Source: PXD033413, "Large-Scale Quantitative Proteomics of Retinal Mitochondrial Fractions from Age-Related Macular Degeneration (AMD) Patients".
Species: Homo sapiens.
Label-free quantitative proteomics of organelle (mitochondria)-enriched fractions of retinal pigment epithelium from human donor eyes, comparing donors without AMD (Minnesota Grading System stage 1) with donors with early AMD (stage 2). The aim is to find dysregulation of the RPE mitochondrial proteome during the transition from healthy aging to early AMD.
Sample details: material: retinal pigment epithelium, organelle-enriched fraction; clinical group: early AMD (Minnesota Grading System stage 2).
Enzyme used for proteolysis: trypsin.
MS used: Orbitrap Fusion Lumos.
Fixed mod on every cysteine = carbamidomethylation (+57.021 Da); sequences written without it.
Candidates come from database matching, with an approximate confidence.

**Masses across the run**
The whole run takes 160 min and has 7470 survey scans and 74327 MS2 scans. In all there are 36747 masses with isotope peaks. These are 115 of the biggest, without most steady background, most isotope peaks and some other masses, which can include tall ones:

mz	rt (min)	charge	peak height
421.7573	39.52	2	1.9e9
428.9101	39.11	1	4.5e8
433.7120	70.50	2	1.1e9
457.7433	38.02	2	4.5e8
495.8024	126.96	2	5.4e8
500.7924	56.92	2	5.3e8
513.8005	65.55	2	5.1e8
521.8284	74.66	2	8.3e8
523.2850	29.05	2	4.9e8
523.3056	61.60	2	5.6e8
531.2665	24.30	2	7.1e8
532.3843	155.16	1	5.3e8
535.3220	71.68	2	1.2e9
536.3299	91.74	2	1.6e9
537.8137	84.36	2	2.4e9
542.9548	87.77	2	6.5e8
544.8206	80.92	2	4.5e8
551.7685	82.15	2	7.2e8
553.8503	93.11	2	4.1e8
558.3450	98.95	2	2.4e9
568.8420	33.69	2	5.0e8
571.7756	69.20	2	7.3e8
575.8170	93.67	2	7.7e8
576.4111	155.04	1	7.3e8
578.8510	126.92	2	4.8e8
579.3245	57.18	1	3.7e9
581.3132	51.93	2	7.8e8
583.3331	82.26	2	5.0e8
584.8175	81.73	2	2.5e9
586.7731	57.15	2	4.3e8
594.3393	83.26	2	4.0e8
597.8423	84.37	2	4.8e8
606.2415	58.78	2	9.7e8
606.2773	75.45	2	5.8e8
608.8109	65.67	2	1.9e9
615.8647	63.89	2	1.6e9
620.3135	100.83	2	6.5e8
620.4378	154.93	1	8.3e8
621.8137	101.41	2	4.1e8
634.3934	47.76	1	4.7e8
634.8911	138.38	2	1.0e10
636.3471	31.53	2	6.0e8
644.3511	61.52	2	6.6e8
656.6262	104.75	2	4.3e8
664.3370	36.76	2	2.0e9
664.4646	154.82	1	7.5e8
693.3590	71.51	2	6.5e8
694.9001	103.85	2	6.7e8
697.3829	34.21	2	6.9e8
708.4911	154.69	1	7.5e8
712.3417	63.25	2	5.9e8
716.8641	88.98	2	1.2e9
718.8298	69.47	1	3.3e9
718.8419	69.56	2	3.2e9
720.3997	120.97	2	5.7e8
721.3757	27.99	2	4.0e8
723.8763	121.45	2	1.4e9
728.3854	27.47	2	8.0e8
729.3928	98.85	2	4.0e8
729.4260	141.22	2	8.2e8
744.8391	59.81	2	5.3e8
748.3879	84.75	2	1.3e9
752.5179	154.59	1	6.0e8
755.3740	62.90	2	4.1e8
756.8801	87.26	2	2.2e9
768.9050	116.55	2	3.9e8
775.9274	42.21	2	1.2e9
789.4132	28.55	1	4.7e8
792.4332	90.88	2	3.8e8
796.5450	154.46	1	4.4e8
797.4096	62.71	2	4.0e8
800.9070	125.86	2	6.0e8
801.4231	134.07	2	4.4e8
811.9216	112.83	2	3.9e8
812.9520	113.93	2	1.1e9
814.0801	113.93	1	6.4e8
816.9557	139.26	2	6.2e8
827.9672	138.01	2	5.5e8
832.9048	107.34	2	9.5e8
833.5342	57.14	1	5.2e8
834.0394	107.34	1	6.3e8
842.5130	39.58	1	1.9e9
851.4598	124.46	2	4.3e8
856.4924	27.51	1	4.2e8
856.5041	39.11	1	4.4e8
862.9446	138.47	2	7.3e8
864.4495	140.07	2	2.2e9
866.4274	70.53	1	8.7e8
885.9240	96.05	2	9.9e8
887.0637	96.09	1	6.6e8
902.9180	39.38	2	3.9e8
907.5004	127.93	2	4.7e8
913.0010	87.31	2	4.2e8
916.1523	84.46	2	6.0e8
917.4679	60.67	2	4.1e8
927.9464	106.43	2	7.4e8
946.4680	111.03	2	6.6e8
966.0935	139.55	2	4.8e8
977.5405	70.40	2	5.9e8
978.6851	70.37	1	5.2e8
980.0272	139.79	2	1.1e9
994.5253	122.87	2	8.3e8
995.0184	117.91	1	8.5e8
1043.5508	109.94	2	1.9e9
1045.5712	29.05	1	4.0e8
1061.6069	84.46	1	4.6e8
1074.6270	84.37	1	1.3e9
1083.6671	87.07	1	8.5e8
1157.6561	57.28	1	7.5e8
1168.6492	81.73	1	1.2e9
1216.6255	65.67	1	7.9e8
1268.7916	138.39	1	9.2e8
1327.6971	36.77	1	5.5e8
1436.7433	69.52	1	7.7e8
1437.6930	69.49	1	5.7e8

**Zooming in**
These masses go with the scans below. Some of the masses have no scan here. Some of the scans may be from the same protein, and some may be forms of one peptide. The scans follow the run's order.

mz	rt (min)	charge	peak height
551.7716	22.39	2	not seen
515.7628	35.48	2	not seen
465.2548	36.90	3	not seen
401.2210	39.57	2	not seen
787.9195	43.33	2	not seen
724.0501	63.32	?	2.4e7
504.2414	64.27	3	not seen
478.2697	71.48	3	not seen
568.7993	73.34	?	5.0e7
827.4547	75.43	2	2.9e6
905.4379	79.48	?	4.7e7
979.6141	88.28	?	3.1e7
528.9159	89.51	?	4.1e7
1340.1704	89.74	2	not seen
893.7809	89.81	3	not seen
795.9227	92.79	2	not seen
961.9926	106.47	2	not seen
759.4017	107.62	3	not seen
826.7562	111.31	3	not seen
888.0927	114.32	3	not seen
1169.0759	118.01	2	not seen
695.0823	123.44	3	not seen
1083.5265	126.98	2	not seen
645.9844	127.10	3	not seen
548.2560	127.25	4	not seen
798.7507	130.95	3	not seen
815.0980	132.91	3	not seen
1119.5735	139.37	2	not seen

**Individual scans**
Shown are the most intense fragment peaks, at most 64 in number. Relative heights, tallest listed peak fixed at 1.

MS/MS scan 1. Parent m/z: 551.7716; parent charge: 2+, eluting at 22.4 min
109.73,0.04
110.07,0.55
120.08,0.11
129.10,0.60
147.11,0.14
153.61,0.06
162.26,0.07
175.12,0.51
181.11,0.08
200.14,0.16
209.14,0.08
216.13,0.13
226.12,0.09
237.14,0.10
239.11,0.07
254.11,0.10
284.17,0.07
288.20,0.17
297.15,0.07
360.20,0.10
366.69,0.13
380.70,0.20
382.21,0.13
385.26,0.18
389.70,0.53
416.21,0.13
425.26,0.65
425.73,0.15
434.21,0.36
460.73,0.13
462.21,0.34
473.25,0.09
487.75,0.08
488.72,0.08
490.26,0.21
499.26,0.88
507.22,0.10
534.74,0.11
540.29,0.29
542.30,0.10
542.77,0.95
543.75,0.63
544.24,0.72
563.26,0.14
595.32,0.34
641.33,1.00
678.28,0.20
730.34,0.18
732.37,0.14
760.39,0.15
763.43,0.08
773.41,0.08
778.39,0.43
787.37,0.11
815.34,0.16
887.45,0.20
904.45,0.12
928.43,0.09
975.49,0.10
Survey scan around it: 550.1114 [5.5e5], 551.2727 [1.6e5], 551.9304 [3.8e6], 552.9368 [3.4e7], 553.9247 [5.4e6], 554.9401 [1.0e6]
Possible sequences:
  [-17.0265]-QAAAHTDHLR: 99%
Source protein: MICOS complex subunit MIC60 (IMMT, Q16891)
Peak assignments: imm H = 110.07, y1 = 175.12, a3 = 226.12, HT internal = 239.11, b3 = 254.11, y2 = 288.20, y6-H2O++ = 380.70, y6++ = 389.70, y7-H2O++ = 416.21, y3 = 425.26, a5 = 434.21, y8++ = 460.73, b5 = 462.21, y4 = 540.29, prec-H2O++ = 542.77, b6 = 563.26, y5 = 641.33, b7 = 678.28, y6-H2O = 760.39, y6 = 778.39, b8 = 815.34, b9 = 928.43

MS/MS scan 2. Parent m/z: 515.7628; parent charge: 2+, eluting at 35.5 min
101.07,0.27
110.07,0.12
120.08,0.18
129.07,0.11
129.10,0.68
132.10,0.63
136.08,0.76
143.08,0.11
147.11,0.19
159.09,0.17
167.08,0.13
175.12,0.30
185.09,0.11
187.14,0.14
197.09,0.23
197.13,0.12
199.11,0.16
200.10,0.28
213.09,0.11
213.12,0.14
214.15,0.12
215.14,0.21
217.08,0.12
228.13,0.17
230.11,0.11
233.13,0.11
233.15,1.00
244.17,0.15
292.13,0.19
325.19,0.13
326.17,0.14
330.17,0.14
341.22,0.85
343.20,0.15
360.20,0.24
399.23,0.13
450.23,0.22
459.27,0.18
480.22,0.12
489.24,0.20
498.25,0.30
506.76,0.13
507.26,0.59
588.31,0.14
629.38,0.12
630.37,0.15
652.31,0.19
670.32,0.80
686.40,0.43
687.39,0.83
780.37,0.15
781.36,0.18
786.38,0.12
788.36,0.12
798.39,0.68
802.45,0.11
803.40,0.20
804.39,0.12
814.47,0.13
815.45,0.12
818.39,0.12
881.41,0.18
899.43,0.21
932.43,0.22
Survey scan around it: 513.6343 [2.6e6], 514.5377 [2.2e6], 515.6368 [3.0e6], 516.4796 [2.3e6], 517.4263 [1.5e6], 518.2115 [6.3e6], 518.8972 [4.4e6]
Possible sequences:
  KSYAGYQTL: 99%
Source protein: Isoform LAMP-2B of Lysosome-associated membrane glycoprotein 2 (LAMP2, P13473-2)
Peak assignments: imm Q = 101.07, AG internal = 129.07, y1 = 132.10, imm Y = 136.08, b2-NH3 = 199.11, y2-H2O = 215.14, QT internal = 230.11, y2 = 233.15, YQ internal = 292.13, y3-H2O = 343.20, b4 = 450.23, b5-H2O = 489.24, prec-H2O++ = 506.76, b5 = 507.26, b6-H2O = 652.31, b6 = 670.32, b7-H2O = 780.37, b7-NH3 = 781.36, b7 = 798.39, b8-H2O = 881.41, b8 = 899.43

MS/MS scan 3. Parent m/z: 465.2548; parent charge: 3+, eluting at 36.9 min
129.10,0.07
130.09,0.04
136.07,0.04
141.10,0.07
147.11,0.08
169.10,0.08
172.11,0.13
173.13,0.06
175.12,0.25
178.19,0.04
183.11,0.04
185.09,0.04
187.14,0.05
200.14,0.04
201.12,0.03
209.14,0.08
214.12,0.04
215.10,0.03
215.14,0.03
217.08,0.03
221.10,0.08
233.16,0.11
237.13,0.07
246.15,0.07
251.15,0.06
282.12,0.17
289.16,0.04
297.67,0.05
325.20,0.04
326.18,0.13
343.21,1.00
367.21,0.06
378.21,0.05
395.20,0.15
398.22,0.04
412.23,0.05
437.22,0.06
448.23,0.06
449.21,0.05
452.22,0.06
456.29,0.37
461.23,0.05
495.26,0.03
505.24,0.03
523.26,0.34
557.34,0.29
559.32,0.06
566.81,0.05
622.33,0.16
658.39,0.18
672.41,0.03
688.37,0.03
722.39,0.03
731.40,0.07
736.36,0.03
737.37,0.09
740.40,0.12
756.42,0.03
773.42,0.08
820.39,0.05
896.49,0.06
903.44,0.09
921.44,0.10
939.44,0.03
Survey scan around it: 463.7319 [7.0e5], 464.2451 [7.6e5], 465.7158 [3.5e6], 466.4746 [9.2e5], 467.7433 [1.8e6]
Possible sequences:
  SGHLQVNTTLPAR: 99%
Source protein: RPE-retinal G protein-coupled receptor (RGR, P47804)
Peak assignments: PA-CO internal = 141.10, PA internal = 169.10, y3++ = 172.11, y1 = 175.12, TL-CO internal = 187.14, VN internal = 214.12, TL internal = 215.14, y2 = 246.15, HL internal = 251.15, b3 = 282.12, y3-H2O = 325.20, y3-NH3 = 326.18, y3 = 343.21, a4 = 367.21, y7-NH3++ = 378.21, b4 = 395.20, y4 = 456.29, b9-NH3++ = 461.23, a5 = 495.26, b5 = 523.26, y5 = 557.34, b6 = 622.33, y6 = 658.39, b8-NH3 = 820.39, b9-NH3 = 921.44

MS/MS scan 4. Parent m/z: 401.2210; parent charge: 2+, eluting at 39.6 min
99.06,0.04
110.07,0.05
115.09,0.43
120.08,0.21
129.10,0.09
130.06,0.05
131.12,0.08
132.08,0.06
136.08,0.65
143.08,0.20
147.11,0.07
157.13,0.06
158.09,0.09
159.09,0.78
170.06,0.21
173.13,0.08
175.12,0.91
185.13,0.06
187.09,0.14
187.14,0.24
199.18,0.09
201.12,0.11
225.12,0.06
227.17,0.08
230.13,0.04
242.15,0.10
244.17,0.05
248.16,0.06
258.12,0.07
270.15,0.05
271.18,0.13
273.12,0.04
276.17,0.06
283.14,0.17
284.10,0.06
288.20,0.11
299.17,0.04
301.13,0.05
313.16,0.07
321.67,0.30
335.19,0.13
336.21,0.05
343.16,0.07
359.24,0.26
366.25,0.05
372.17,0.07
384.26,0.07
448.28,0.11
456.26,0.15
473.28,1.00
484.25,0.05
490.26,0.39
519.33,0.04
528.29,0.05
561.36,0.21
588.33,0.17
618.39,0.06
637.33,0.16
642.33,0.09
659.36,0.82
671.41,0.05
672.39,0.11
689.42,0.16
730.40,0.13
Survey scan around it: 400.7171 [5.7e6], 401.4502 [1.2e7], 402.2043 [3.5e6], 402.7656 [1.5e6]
Possible sequences:
  AAWNALR: 99%
Source protein: Optic atrophy 3 protein (OPA3, Q9H6K4)
Peak assignments: a2 = 115.09, b2 = 143.08, AL-CO internal = 157.13, y1-NH3 = 158.09, imm W = 159.09, y1 = 175.12, AL internal = 185.13, AW-CO internal = 230.13, AW internal = 258.12, y2-NH3 = 271.18, y2 = 288.20, NAL internal = 299.17, WN internal = 301.13, y5-NH3++ = 321.67, y3 = 359.24, AWN internal = 372.17, y4-NH3 = 456.26, y4 = 473.28, y5-NH3 = 642.33, y5 = 659.36, y6 = 730.40

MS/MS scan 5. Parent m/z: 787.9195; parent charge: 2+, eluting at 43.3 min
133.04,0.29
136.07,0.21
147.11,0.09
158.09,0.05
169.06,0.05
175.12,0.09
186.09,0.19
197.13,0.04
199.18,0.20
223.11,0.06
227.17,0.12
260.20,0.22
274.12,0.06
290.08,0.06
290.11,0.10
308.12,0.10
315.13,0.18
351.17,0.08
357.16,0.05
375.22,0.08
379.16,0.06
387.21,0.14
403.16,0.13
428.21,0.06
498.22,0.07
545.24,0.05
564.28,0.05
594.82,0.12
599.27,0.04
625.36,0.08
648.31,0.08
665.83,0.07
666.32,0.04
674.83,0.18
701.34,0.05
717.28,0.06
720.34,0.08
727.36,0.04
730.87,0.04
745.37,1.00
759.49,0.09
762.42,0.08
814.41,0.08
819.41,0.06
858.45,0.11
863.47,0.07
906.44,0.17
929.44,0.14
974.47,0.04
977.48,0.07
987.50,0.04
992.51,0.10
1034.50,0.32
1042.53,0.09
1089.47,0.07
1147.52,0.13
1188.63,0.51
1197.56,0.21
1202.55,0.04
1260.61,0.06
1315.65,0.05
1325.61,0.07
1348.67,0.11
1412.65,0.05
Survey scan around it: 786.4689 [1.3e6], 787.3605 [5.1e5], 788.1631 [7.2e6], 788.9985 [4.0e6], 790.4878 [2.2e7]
Possible sequences:
  LLCPVETHHIDIK: 99%
Source protein: von Willebrand factor A domain-containing protein 8 (VWA8, A3KMH1)
Peak assignments: imm C(cam) = 133.04, y1 = 147.11, a2 = 199.18, b2 = 227.17, y2 = 260.20, CPV internal = 357.16, y3 = 375.22, b3 = 387.21, PVETH internal = 564.28, y10++ = 594.82, y5 = 625.36, y11-H2O++ = 665.83, y11-NH3++ = 666.32, y11++ = 674.83, y6 = 762.42, y7 = 863.47, y8 = 992.51, y10 = 1188.63, b11 = 1315.65, y11 = 1348.67
Likely interfering peptide: NAELCEIPPTSDTK/2 at m/z 787.87, with b2 = 186.09, b3 = 315.13, b4 = 428.21, y6 = 648.31, b6 = 717.28, y7 = 745.37, y8 = 858.45, y9 = 987.50, y10 = 1147.52, y11 = 1260.61

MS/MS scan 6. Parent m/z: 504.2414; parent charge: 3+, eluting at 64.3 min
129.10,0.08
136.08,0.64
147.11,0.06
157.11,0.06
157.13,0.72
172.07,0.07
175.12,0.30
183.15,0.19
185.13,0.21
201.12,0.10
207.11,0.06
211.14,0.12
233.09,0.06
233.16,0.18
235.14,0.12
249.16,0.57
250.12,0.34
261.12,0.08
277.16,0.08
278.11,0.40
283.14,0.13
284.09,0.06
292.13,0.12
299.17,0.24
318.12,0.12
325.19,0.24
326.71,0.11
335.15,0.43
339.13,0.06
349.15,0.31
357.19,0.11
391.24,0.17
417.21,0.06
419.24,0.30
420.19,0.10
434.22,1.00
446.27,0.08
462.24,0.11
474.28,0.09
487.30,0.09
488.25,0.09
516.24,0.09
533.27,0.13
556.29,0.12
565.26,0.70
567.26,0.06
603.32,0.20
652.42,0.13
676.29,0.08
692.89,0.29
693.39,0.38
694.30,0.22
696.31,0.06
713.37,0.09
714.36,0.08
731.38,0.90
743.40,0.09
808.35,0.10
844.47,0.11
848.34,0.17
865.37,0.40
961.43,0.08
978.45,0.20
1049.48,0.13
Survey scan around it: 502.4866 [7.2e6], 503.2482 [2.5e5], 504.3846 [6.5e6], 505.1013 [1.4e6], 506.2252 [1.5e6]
Possible sequences:
  AINYALGNEMVCR: 99%
Source protein: RPE-retinal G protein-coupled receptor (RGR, P47804)
Peak assignments: imm Y = 136.08, y1-H2O = 157.11, a2 = 157.13, GN internal = 172.07, y1 = 175.12, b2 = 185.13, NY-CO internal = 250.12, NY internal = 278.11, b3 = 299.17, y2-NH3 = 318.12, y2 = 335.15, NYA internal = 349.15, y3 = 434.22, b4 = 462.24, b5-NH3 = 516.24, b5 = 533.27, y4 = 565.26, y5-H2O = 676.29, y5 = 694.30, y6 = 808.35, y7-NH3 = 848.34, y7 = 865.37, y8-NH3 = 961.43, y8 = 978.45, y9 = 1049.48

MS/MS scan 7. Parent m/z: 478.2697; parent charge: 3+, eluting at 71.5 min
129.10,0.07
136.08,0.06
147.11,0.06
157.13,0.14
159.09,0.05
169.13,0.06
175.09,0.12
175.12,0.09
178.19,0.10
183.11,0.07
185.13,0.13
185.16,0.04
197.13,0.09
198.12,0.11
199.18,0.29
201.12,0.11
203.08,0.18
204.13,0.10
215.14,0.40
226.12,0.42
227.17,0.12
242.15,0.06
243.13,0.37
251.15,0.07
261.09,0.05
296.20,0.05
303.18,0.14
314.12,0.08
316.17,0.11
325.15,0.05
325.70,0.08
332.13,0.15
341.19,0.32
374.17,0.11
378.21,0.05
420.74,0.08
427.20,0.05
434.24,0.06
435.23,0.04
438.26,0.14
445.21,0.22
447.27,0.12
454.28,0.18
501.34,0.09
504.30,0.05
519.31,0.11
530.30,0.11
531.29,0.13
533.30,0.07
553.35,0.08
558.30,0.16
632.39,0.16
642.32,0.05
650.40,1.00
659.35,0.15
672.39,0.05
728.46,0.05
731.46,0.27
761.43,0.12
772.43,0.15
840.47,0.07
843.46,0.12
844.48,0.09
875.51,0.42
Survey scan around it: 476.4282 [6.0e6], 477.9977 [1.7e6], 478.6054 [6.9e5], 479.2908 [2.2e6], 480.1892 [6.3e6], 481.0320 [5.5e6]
Possible sequences:
  LEMALPQPVLHGK: 99%
Source protein: Cyclic nucleotide-gated channel beta-1 (CNGB1, Q14028)
Peak assignments: y1-H2O = 129.10, y1 = 147.11, AL-CO internal = 157.13, PV-CO internal = 169.13, MA-CO internal = 175.09, AL internal = 185.13, PV internal = 197.13, PQ-CO internal = 198.12, MA internal = 203.08, y2 = 204.13, a2 = 215.14, PQ internal = 226.12, b2 = 243.13, LH internal = 251.15, EM internal = 261.09, EMA-H2O internal = 314.12, MAL internal = 316.17, y6++ = 325.70, EMA internal = 332.13, y3 = 341.19, b3 = 374.17, b4-H2O = 427.20, y8++ = 438.26, b4 = 445.21, PVLH internal = 447.27, y4 = 454.28, a5 = 530.30, y5 = 553.35, b5 = 558.30, y6 = 650.40, y7-NH3 = 761.43, y8 = 875.51

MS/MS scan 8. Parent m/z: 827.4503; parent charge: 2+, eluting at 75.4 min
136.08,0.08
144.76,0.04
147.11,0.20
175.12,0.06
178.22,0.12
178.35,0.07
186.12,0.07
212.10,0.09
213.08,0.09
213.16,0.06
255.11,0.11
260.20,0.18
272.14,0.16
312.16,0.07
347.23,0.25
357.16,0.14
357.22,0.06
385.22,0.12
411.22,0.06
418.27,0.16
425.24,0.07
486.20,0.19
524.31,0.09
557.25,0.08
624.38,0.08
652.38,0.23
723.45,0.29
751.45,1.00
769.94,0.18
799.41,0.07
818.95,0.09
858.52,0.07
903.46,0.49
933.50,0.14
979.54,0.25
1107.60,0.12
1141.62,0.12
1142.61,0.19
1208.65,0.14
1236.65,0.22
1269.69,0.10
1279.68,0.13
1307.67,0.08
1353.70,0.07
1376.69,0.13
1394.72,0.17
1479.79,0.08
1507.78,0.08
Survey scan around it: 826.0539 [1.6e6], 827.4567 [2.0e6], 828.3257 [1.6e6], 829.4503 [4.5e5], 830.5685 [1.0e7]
Possible sequences: unidentified

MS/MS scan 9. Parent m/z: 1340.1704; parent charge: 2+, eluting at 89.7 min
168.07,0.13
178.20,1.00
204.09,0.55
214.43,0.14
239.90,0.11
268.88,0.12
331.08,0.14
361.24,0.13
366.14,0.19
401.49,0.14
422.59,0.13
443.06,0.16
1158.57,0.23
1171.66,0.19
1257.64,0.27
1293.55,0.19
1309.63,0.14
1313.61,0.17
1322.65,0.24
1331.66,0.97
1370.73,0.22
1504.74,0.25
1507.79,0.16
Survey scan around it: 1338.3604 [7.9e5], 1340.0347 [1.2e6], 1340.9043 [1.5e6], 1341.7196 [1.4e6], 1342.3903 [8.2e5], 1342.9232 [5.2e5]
Possible sequences:
  QVMNTHFNSLHIVNTYGAFGSITK: 60%
Source protein: Lipase maturation factor 1 (LMF1, Q96S06), if the peptide is right
Peak assignments: y3 = 361.24, y11 = 1158.57, y12 = 1257.64, b11 = 1309.63, prec-NH3++ = 1331.66, y13 = 1370.73, b13-NH3 = 1504.74, y14 = 1507.79

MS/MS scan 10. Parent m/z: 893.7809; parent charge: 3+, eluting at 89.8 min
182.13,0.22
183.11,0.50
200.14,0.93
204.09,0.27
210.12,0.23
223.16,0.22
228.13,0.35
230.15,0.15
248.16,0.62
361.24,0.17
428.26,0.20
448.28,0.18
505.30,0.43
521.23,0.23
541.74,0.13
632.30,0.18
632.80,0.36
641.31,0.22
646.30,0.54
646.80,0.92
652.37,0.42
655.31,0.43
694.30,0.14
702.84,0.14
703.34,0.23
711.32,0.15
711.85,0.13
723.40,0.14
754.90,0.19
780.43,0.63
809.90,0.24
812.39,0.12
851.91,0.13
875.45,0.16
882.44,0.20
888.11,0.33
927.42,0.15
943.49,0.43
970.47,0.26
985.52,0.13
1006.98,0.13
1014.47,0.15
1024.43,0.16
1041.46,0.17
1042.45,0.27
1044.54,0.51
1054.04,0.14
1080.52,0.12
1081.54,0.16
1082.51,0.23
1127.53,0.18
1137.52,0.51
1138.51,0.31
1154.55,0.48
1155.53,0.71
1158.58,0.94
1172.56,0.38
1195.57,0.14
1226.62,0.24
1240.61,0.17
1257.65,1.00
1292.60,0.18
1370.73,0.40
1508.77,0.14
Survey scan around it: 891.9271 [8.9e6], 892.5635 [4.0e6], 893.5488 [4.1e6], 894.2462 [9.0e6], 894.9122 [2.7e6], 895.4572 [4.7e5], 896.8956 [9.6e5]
Possible sequences:
  QVMNTHFNSLHIVNTYGAFGSITK: 99%
Source protein: Lipase maturation factor 1 (LMF1, Q96S06)
Peak assignments: a2 = 200.14, b2-H2O = 210.12, b2 = 228.13, y2-H2O = 230.15, y2 = 248.16, y3 = 361.24, y4 = 448.28, y5 = 505.30, b9-H2O++ = 521.23, b11-H2O++ = 646.30, b11-NH3++ = 646.80, y6 = 652.37, b11++ = 655.31, b6-NH3 = 694.30, b12-H2O++ = 702.84, b12-NH3++ = 703.34, b6 = 711.32, b12++ = 711.85, y7 = 723.40, y8 = 780.43, b14-NH3++ = 809.90, prec-NH3+++ = 888.11, y9 = 943.49, b17-NH3++ = 970.47, b9-H2O = 1041.46, b9-NH3 = 1042.45, y10 = 1044.54, b10-H2O = 1154.55, b10-NH3 = 1155.53, y11 = 1158.58, b10 = 1172.56, y22++ = 1226.62, y12-NH3 = 1240.61, y12 = 1257.65, b11-NH3 = 1292.60, y13 = 1370.73

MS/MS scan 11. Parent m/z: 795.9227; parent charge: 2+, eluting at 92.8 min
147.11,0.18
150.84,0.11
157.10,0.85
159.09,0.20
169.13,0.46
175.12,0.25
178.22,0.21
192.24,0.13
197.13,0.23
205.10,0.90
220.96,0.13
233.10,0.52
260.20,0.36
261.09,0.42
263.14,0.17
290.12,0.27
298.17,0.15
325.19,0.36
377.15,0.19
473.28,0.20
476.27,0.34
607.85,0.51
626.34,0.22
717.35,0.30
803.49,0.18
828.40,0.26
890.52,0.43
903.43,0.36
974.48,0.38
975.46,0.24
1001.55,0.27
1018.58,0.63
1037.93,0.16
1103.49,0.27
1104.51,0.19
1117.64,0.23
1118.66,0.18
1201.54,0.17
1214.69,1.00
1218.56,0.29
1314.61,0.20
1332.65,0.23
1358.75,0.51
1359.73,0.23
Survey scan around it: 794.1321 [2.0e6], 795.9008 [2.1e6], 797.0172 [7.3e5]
Possible sequences:
  TMGSPVQSTLISELK: 99%
Source protein: Cadherin-related family member 1 (CDHR1, Q96JP9)
Peak assignments: y1 = 147.11, PV-CO internal = 169.13, PV internal = 197.13, a2 = 205.10, b2 = 233.10, y2 = 260.20, b3 = 290.12, PVQ internal = 325.19, b4 = 377.15, y4 = 476.27, y11++ = 607.85, y7 = 803.49, y8 = 890.52, y9-NH3 = 1001.55, y9 = 1018.58, y10 = 1117.64, y11 = 1214.69, b13-NH3 = 1314.61, y13 = 1358.75

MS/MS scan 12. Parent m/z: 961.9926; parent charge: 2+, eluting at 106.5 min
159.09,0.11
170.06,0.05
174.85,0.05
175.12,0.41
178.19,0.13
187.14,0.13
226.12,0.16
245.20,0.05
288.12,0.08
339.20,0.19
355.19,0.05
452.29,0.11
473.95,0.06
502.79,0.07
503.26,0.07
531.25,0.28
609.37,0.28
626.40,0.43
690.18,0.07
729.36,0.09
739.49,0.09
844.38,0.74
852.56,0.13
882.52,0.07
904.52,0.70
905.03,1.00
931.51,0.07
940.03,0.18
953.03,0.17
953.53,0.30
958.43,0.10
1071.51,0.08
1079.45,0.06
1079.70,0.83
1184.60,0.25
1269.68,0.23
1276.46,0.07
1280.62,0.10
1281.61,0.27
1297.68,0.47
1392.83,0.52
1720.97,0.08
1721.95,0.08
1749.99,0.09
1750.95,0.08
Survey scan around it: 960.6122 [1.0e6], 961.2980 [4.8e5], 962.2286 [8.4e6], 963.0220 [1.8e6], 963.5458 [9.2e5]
Possible sequences: none found
A peptide near this m/z would explain some peaks: DATSRPTDNILIPQLIR/2 at m/z 962.03, with y1 = 175.12, b3 = 288.12, b5 = 531.25, y5 = 626.40, b7 = 729.36, b8 = 844.38, y7 = 852.56, b10 = 1071.51, y9 = 1079.70, b12 = 1297.68, y12 = 1392.83

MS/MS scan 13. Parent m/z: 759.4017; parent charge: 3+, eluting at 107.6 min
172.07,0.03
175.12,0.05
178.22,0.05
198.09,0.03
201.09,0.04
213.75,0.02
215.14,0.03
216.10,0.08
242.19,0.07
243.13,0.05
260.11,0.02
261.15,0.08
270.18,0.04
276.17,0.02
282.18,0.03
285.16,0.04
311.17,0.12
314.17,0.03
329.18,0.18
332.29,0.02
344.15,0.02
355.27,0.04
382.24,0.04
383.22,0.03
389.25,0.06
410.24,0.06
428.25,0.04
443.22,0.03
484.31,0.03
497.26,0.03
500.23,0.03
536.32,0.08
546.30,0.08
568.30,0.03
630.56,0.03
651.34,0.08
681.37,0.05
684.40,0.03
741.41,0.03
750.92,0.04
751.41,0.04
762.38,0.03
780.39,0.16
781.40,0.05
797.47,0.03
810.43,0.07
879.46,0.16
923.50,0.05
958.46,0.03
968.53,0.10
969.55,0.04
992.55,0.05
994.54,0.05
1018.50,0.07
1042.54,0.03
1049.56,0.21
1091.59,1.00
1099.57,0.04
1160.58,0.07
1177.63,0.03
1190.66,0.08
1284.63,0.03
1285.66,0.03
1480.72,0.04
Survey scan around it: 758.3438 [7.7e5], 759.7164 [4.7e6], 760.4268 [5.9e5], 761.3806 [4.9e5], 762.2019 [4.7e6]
Possible sequences:
  LKLEAELGNMQGLVEDFKNK: 99%
Source protein: Keratin, type II cytoskeletal 8 (KRT8, P05787) (or a close relative)
Peak assignments: b2 = 242.19, y2 = 261.15, GLV internal = 270.18, LGN internal = 285.16, LEA internal = 314.17, VED internal = 344.15, b3 = 355.27, y3 = 389.25, LEAE internal = 443.22, b4 = 484.31, y4 = 536.32, y5 = 651.34, b6 = 684.40, y6-H2O = 762.38, y6 = 780.39, b7 = 797.47, y7 = 879.46, b9 = 968.53, y8 = 992.55, y9 = 1049.56, b10 = 1099.57, y10-NH3 = 1160.58, y10 = 1177.63

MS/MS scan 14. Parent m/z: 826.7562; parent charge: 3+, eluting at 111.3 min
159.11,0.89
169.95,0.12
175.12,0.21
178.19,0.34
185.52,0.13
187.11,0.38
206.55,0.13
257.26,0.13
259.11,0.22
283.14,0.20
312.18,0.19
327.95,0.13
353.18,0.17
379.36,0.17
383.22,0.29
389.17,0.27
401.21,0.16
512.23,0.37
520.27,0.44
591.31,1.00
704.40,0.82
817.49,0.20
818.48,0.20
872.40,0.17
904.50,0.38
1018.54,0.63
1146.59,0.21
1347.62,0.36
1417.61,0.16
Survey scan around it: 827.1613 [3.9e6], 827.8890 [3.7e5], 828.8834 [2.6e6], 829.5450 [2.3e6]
Possible sequences:
  SVSDLADKLSTDDLNSLIAHAHR: 99%
Source protein: MICOS complex subunit MIC60 (IMMT, Q16891)
Peak assignments: a2 = 159.11, y1 = 175.12, b2 = 187.11, y2 = 312.18, y3 = 383.22, b4 = 389.17, y4 = 520.27, y5 = 591.31, y6 = 704.40, y7 = 817.49, y8 = 904.50, y9 = 1018.54, y21++ = 1146.59, b13 = 1347.62

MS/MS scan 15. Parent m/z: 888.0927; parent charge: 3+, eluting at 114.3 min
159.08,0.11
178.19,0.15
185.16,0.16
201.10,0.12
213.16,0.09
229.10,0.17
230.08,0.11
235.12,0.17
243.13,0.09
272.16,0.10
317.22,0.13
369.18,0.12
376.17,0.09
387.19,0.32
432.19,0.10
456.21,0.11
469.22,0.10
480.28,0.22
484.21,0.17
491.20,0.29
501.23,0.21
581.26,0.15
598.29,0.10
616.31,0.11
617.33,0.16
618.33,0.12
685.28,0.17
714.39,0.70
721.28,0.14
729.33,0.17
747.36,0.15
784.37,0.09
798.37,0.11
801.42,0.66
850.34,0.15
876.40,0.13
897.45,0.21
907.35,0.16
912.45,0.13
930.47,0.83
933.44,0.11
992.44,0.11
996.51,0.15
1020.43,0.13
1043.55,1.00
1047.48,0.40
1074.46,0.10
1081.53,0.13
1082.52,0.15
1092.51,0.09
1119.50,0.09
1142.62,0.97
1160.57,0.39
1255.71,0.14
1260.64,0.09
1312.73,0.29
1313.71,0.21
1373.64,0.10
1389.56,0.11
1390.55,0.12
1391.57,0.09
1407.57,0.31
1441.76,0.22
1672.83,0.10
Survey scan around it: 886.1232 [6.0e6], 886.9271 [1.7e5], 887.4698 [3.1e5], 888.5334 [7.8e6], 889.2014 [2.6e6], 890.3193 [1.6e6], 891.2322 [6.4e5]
Possible sequences:
  TGIDNPMFDTEEGIVLESPHYAVK: 99%
Source protein: Protein PALS1 (PALS1, Q8N3R9)
Peak assignments: b2 = 159.08, IV-CO internal = 185.16, PM-CO internal = 201.10, IV internal = 213.16, PM internal = 229.10, DN internal = 230.08, PH internal = 235.12, LE internal = 243.13, b3 = 272.16, y3 = 317.22, b4-H2O = 369.18, PMF internal = 376.17, b4 = 387.19, PHYA internal = 469.22, y4 = 480.28, b5-NH3 = 484.21, PMFD internal = 491.20, b5 = 501.23, b6-NH3 = 581.26, b6 = 598.29, y5 = 617.33, y6 = 714.39, PMFDTE internal = 721.28, b7 = 729.33, y7 = 801.42, b8 = 876.40, y8-H2O = 912.45, y8 = 930.47, y9 = 1043.55, b10-H2O = 1074.46, y19++ = 1081.53, y10 = 1142.62, y11 = 1255.71, y12 = 1312.73, b13-H2O = 1389.56, b13-NH3 = 1390.55, b13 = 1407.57, y13 = 1441.76

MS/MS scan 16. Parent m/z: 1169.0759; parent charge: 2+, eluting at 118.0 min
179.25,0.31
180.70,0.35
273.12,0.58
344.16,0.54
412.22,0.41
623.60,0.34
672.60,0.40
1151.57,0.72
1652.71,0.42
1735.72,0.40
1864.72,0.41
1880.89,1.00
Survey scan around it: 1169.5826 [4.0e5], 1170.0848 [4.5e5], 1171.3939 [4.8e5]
Possible sequences:
  TGNALPMFYVYDSYITKPEK: 60%
Source protein: Glycoprotein endo-alpha-1,2-mannosidase (MANEA, Q5SRI9), if the peptide is right
Peak assignments: b3 = 273.12, b4 = 344.16, y15 = 1880.89

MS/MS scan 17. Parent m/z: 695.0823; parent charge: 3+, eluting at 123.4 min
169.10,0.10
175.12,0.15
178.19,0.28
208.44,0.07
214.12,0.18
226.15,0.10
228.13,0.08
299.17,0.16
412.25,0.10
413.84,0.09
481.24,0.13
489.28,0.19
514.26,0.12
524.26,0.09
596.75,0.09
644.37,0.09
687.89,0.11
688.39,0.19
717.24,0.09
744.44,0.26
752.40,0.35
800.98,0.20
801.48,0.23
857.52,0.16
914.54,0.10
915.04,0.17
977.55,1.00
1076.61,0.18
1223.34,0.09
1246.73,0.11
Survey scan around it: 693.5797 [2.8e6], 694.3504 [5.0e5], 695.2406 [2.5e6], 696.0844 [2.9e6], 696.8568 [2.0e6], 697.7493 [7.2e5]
Possible sequences:
  GVVNLLLQGLVPKPHLETR: 99%
Source protein: Sorting nexin-19 (SNX19, Q92543)
Peak assignments: y1 = 175.12, VN internal = 214.12, PK internal = 226.15, NL internal = 228.13, LQG internal = 299.17, HLET internal = 481.24, y8++ = 489.28, y12++ = 687.89, y13++ = 744.44, y6 = 752.40, y14++ = 800.98, y14++ isotope = 801.48, y15++ = 857.52, y16++ = 914.54, y16++ isotope = 915.04, y8 = 977.55, y9 = 1076.61, y11 = 1246.73

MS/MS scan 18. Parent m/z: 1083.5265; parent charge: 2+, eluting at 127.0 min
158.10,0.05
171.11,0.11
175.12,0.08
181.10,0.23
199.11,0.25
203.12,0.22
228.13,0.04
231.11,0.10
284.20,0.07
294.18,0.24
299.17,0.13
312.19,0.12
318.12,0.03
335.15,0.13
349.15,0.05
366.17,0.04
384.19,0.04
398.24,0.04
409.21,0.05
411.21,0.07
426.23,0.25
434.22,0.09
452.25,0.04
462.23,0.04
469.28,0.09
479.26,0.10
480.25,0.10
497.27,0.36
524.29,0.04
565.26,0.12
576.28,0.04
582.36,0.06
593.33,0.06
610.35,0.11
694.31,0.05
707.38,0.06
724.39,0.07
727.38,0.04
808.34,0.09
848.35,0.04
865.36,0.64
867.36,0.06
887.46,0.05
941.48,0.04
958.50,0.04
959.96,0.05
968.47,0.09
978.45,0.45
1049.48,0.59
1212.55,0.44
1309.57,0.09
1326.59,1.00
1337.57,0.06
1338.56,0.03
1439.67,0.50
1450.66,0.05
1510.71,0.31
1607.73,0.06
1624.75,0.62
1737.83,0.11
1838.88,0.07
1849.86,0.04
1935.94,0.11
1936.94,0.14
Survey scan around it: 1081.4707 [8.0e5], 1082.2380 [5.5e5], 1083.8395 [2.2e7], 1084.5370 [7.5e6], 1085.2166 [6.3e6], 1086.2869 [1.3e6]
Relative to scan 6, this peptide measures about 655.34 Da heavier. Recurring here: scan 6's y2, y3, y4, y5, y6, y7, y8 and y9.
Possible sequences:
  MVPTINAINYALGNEMVCR: 99%
Source protein: RPE-retinal G protein-coupled receptor (RGR, P47804)
Peak assignments: LG internal = 171.11, y1 = 175.12, PT-H2O internal = 181.10, PT internal = 199.11, a2 = 203.12, IN internal = 228.13, b2 = 231.11, PTI-H2O internal = 294.18, INA internal = 299.17, PTI internal = 312.19, y2-NH3 = 318.12, y2 = 335.15, NYA internal = 349.15, b4-H2O = 411.21, PTIN internal = 426.23, y3 = 434.22, AINY internal = 462.23, PTINA internal = 497.27, b5-H2O = 524.29, y4 = 565.26, PTINAI internal = 610.35, y5 = 694.31, b7 = 727.38, y6 = 808.34, y7 = 865.36, y17-NH3++ = 959.96, y17++ = 968.47, y8 = 978.45, y9 = 1049.48, y10 = 1212.55, y11-NH3 = 1309.57, y11 = 1326.59, y12 = 1439.67, y13 = 1510.71, y14-NH3 = 1607.73, y14 = 1624.75, y15 = 1737.83, y16 = 1838.88, y17 = 1935.94, y17 isotope = 1936.94

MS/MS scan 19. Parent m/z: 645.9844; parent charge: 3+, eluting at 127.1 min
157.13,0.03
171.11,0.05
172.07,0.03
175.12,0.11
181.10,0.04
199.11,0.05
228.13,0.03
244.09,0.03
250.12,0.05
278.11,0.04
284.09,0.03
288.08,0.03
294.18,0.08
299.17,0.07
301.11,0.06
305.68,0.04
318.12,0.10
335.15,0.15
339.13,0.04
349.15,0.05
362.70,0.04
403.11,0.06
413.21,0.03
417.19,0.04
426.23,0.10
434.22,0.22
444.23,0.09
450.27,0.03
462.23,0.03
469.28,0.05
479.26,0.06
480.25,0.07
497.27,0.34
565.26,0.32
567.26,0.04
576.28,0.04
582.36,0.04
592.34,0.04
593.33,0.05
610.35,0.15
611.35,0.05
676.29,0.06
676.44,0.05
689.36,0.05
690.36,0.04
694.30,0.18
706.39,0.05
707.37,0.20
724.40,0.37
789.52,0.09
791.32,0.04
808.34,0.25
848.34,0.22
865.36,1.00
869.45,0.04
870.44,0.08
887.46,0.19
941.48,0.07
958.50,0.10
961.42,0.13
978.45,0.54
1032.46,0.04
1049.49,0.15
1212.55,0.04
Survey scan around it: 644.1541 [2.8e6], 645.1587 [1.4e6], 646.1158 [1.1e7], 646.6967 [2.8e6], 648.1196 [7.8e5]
Relative to scan 18, this peptide measures about 230.11 Da lighter. The peaks in common include that scan's y3, y4, y5, y6, y7, y8, y9 and y10. Shifted by that mass: that scan's b7 to 497.27 (b5 here).
Possible sequences:
  PTINAINYALGNEMVCR: 99%
Source protein: RPE-retinal G protein-coupled receptor (RGR, P47804)
Peak assignments: a2 = 171.11, GN internal = 172.07, y1 = 175.12, b2-H2O = 181.10, b2 = 199.11, IN internal = 228.13, NE internal = 244.09, NY-CO internal = 250.12, NY internal = 278.11, b3-H2O = 294.18, INA internal = 299.17, GNE internal = 301.11, y2-NH3 = 318.12, y2 = 335.15, NYA internal = 349.15, NAIN internal = 413.21, y3-NH3 = 417.19, b4 = 426.23, y3 = 434.22, AINY internal = 462.23, a5 = 469.28, b5-H2O = 479.26, b5-NH3 = 480.25, b5 = 497.27, y4 = 565.26, a6 = 582.36, b6-H2O = 592.34, b6-NH3 = 593.33, b6 = 610.35, y5-H2O = 676.29, y5 = 694.30, b7-H2O = 706.39, b7-NH3 = 707.37, b7 = 724.40, y6-NH3 = 791.32, y6 = 808.34, y7-NH3 = 848.34, y7 = 865.36, b8-H2O = 869.45, b8-NH3 = 870.44, b8 = 887.46, b9-NH3 = 941.48, b9 = 958.50, y8-NH3 = 961.42, y8 = 978.45, y9-NH3 = 1032.46, y9 = 1049.49, y10 = 1212.55

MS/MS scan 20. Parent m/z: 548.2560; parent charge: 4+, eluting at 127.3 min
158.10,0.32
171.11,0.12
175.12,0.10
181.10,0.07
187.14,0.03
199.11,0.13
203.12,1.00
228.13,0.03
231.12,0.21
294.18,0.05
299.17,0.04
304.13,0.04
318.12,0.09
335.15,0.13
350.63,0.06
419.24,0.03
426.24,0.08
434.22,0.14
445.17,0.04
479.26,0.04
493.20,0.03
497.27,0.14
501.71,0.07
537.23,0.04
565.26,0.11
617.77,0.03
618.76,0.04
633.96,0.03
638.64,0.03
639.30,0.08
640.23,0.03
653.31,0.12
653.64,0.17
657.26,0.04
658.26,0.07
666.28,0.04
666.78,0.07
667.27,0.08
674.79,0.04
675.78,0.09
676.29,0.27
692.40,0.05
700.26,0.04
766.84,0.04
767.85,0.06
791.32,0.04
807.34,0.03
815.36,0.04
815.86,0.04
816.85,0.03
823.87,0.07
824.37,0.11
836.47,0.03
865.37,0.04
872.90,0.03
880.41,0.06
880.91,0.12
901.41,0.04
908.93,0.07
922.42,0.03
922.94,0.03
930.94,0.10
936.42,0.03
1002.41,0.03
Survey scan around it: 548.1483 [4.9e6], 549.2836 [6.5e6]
Relative to scan 18, the neutral mass is about 23.96 Da heavier. Recurring here: scan 18's b2, y1, y2, y3 and y4. Moved by the same mass: that scan's y8 to 1002.41.
Possible sequences:
  MVPTINAINYALGNEMVCR and an aluminium ion in place of three protons (+23.958 Da), position not fixed by the fragments: 90%
Source protein: RPE-retinal G protein-coupled receptor (RGR, P47804)
Peak assignments: LG internal = 171.11, y1 = 175.12, PT-H2O internal = 181.10, PT internal = 199.11, a2 = 203.12, IN internal = 228.13, b2 = 231.12, INA internal = 299.17, y2-NH3 = 318.12, y2 = 335.15, y5-H2O++ = 350.63, PTIN internal = 426.24, y3 = 434.22, y7++ = 445.17, y8-NH3++ = 493.20, PTINA internal = 497.27, y8++ = 501.71, y9++ = 537.23, y4 = 565.26, y10++ = 618.76, y11-H2O++ = 666.78, y11-NH3++ = 667.27, y11++ = 675.78, y5-H2O = 700.26, y13++ = 767.85, y14-H2O++ = 815.86, y15-NH3++ = 872.90, y16-H2O++ = 922.94, y8 = 1002.41

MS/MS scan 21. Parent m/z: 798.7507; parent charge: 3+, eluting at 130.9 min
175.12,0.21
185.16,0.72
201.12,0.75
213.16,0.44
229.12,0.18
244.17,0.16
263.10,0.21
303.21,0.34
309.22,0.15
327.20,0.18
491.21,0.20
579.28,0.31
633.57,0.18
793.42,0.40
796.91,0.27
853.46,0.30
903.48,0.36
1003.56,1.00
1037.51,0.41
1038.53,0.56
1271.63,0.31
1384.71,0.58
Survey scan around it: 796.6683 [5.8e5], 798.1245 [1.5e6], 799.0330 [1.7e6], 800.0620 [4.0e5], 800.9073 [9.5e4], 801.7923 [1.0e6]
Possible sequences:
  DLFDVVIVQAEKPNFFNDKR: 90%
Source protein: 5'-nucleotidase domain-containing protein 3 (NT5DC3, Q86UY8)
Peak assignments: y1 = 175.12, a2 = 201.12, b2 = 229.12, y2 = 303.21, b4 = 491.21, y13++ = 796.91, y14++ = 853.46, y8 = 1037.51

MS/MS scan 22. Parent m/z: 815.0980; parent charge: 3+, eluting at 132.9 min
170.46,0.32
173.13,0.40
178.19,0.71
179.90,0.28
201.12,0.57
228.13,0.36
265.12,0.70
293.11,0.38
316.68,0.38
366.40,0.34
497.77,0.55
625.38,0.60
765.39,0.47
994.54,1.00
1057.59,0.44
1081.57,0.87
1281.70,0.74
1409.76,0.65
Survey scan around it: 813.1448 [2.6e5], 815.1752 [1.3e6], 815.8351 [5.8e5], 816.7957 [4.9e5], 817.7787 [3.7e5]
Possible sequences:
  YETSLLDLVQSLSPNSAPKPQR: 90%
Source protein: Protein hinderin (KIAA1328, Q86T90)
Peak assignments: SL-CO internal = 173.13, SL internal = 201.12, VQ internal = 228.13, a2 = 265.12, b2 = 293.11, y9++ = 497.77, y5 = 625.38, y9 = 994.54, y10 = 1081.57, y12 = 1281.70, y13 = 1409.76

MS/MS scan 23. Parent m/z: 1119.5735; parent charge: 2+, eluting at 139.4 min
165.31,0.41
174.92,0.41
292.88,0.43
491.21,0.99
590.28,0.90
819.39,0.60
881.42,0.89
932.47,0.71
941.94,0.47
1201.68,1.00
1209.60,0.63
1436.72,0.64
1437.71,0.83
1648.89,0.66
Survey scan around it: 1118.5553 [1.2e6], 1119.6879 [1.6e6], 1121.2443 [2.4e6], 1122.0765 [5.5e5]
Possible sequences:
  DLFDVVIVQAEKPNFFNDK: 90%
Source protein: 5'-nucleotidase domain-containing protein 3 (NT5DC3, Q86UY8)
Peak assignments: b4 = 491.21, b5 = 590.28, y7 = 881.42, y10 = 1209.60, y12 = 1436.72, y14 = 1648.89

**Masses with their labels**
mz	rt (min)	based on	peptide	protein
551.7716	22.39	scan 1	[-17.0265]-QAAAHTDHLR	IMMT
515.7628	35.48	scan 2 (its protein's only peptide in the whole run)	KSYAGYQTL	LAMP2 (rests on one peptide)
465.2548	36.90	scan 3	SGHLQVNTTLPAR	RGR
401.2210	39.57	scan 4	AAWNALR	OPA3
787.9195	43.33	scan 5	LLCPVETHHIDIK	VWA8
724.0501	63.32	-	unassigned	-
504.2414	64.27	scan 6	AINYALGNEMVCR	RGR
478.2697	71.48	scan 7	LEMALPQPVLHGK	CNGB1
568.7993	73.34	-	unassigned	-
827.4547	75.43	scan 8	unassigned	-
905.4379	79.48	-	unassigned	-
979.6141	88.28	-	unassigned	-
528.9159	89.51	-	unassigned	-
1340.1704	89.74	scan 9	QVMNTHFNSLHIVNTYGAFGSITK (uncertain)	LMF1, if the peptide is right
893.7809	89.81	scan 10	QVMNTHFNSLHIVNTYGAFGSITK	LMF1
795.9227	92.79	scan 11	TMGSPVQSTLISELK	CDHR1
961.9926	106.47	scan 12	unassigned	-
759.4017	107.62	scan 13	LKLEAELGNMQGLVEDFKNK	KRT8 (or a close relative)
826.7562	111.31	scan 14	SVSDLADKLSTDDLNSLIAHAHR	IMMT
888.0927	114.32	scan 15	TGIDNPMFDTEEGIVLESPHYAVK	PALS1
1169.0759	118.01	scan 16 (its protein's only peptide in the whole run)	TGNALPMFYVYDSYITKPEK (uncertain)	MANEA, if the peptide is right (rests on one peptide)
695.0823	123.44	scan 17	GVVNLLLQGLVPKPHLETR	SNX19
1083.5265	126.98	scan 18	MVPTINAINYALGNEMVCR	RGR
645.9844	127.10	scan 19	PTINAINYALGNEMVCR	RGR
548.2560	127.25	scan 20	MVPTINAINYALGNEMVCR plus an aluminium ion in place of three protons (+23.958 Da), site not determined	RGR
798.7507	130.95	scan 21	DLFDVVIVQAEKPNFFNDKR	NT5DC3
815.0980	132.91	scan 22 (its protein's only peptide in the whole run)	YETSLLDLVQSLSPNSAPKPQR	KIAA1328 (rests on one peptide)
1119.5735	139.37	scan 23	DLFDVVIVQAEKPNFFNDK	NT5DC3

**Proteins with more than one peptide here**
- Scans 1 and 14: 2 peptides of MICOS complex subunit MIC60 (IMMT, Q16891). These scans cover residues 388-410 and 486-495 of its 758 residues.
- Scans 3, 6, 18, 19 and 20: 4 peptides of RPE-retinal G protein-coupled receptor (RGR, P47804). These scans cover residues 206-218 and 256-274 of its 291 residues.
- Scans 21 and 23: 2 peptides of 5'-nucleotidase domain-containing protein 3 (NT5DC3, Q86UY8). These scans cover residues 320-339 of its 548 residues.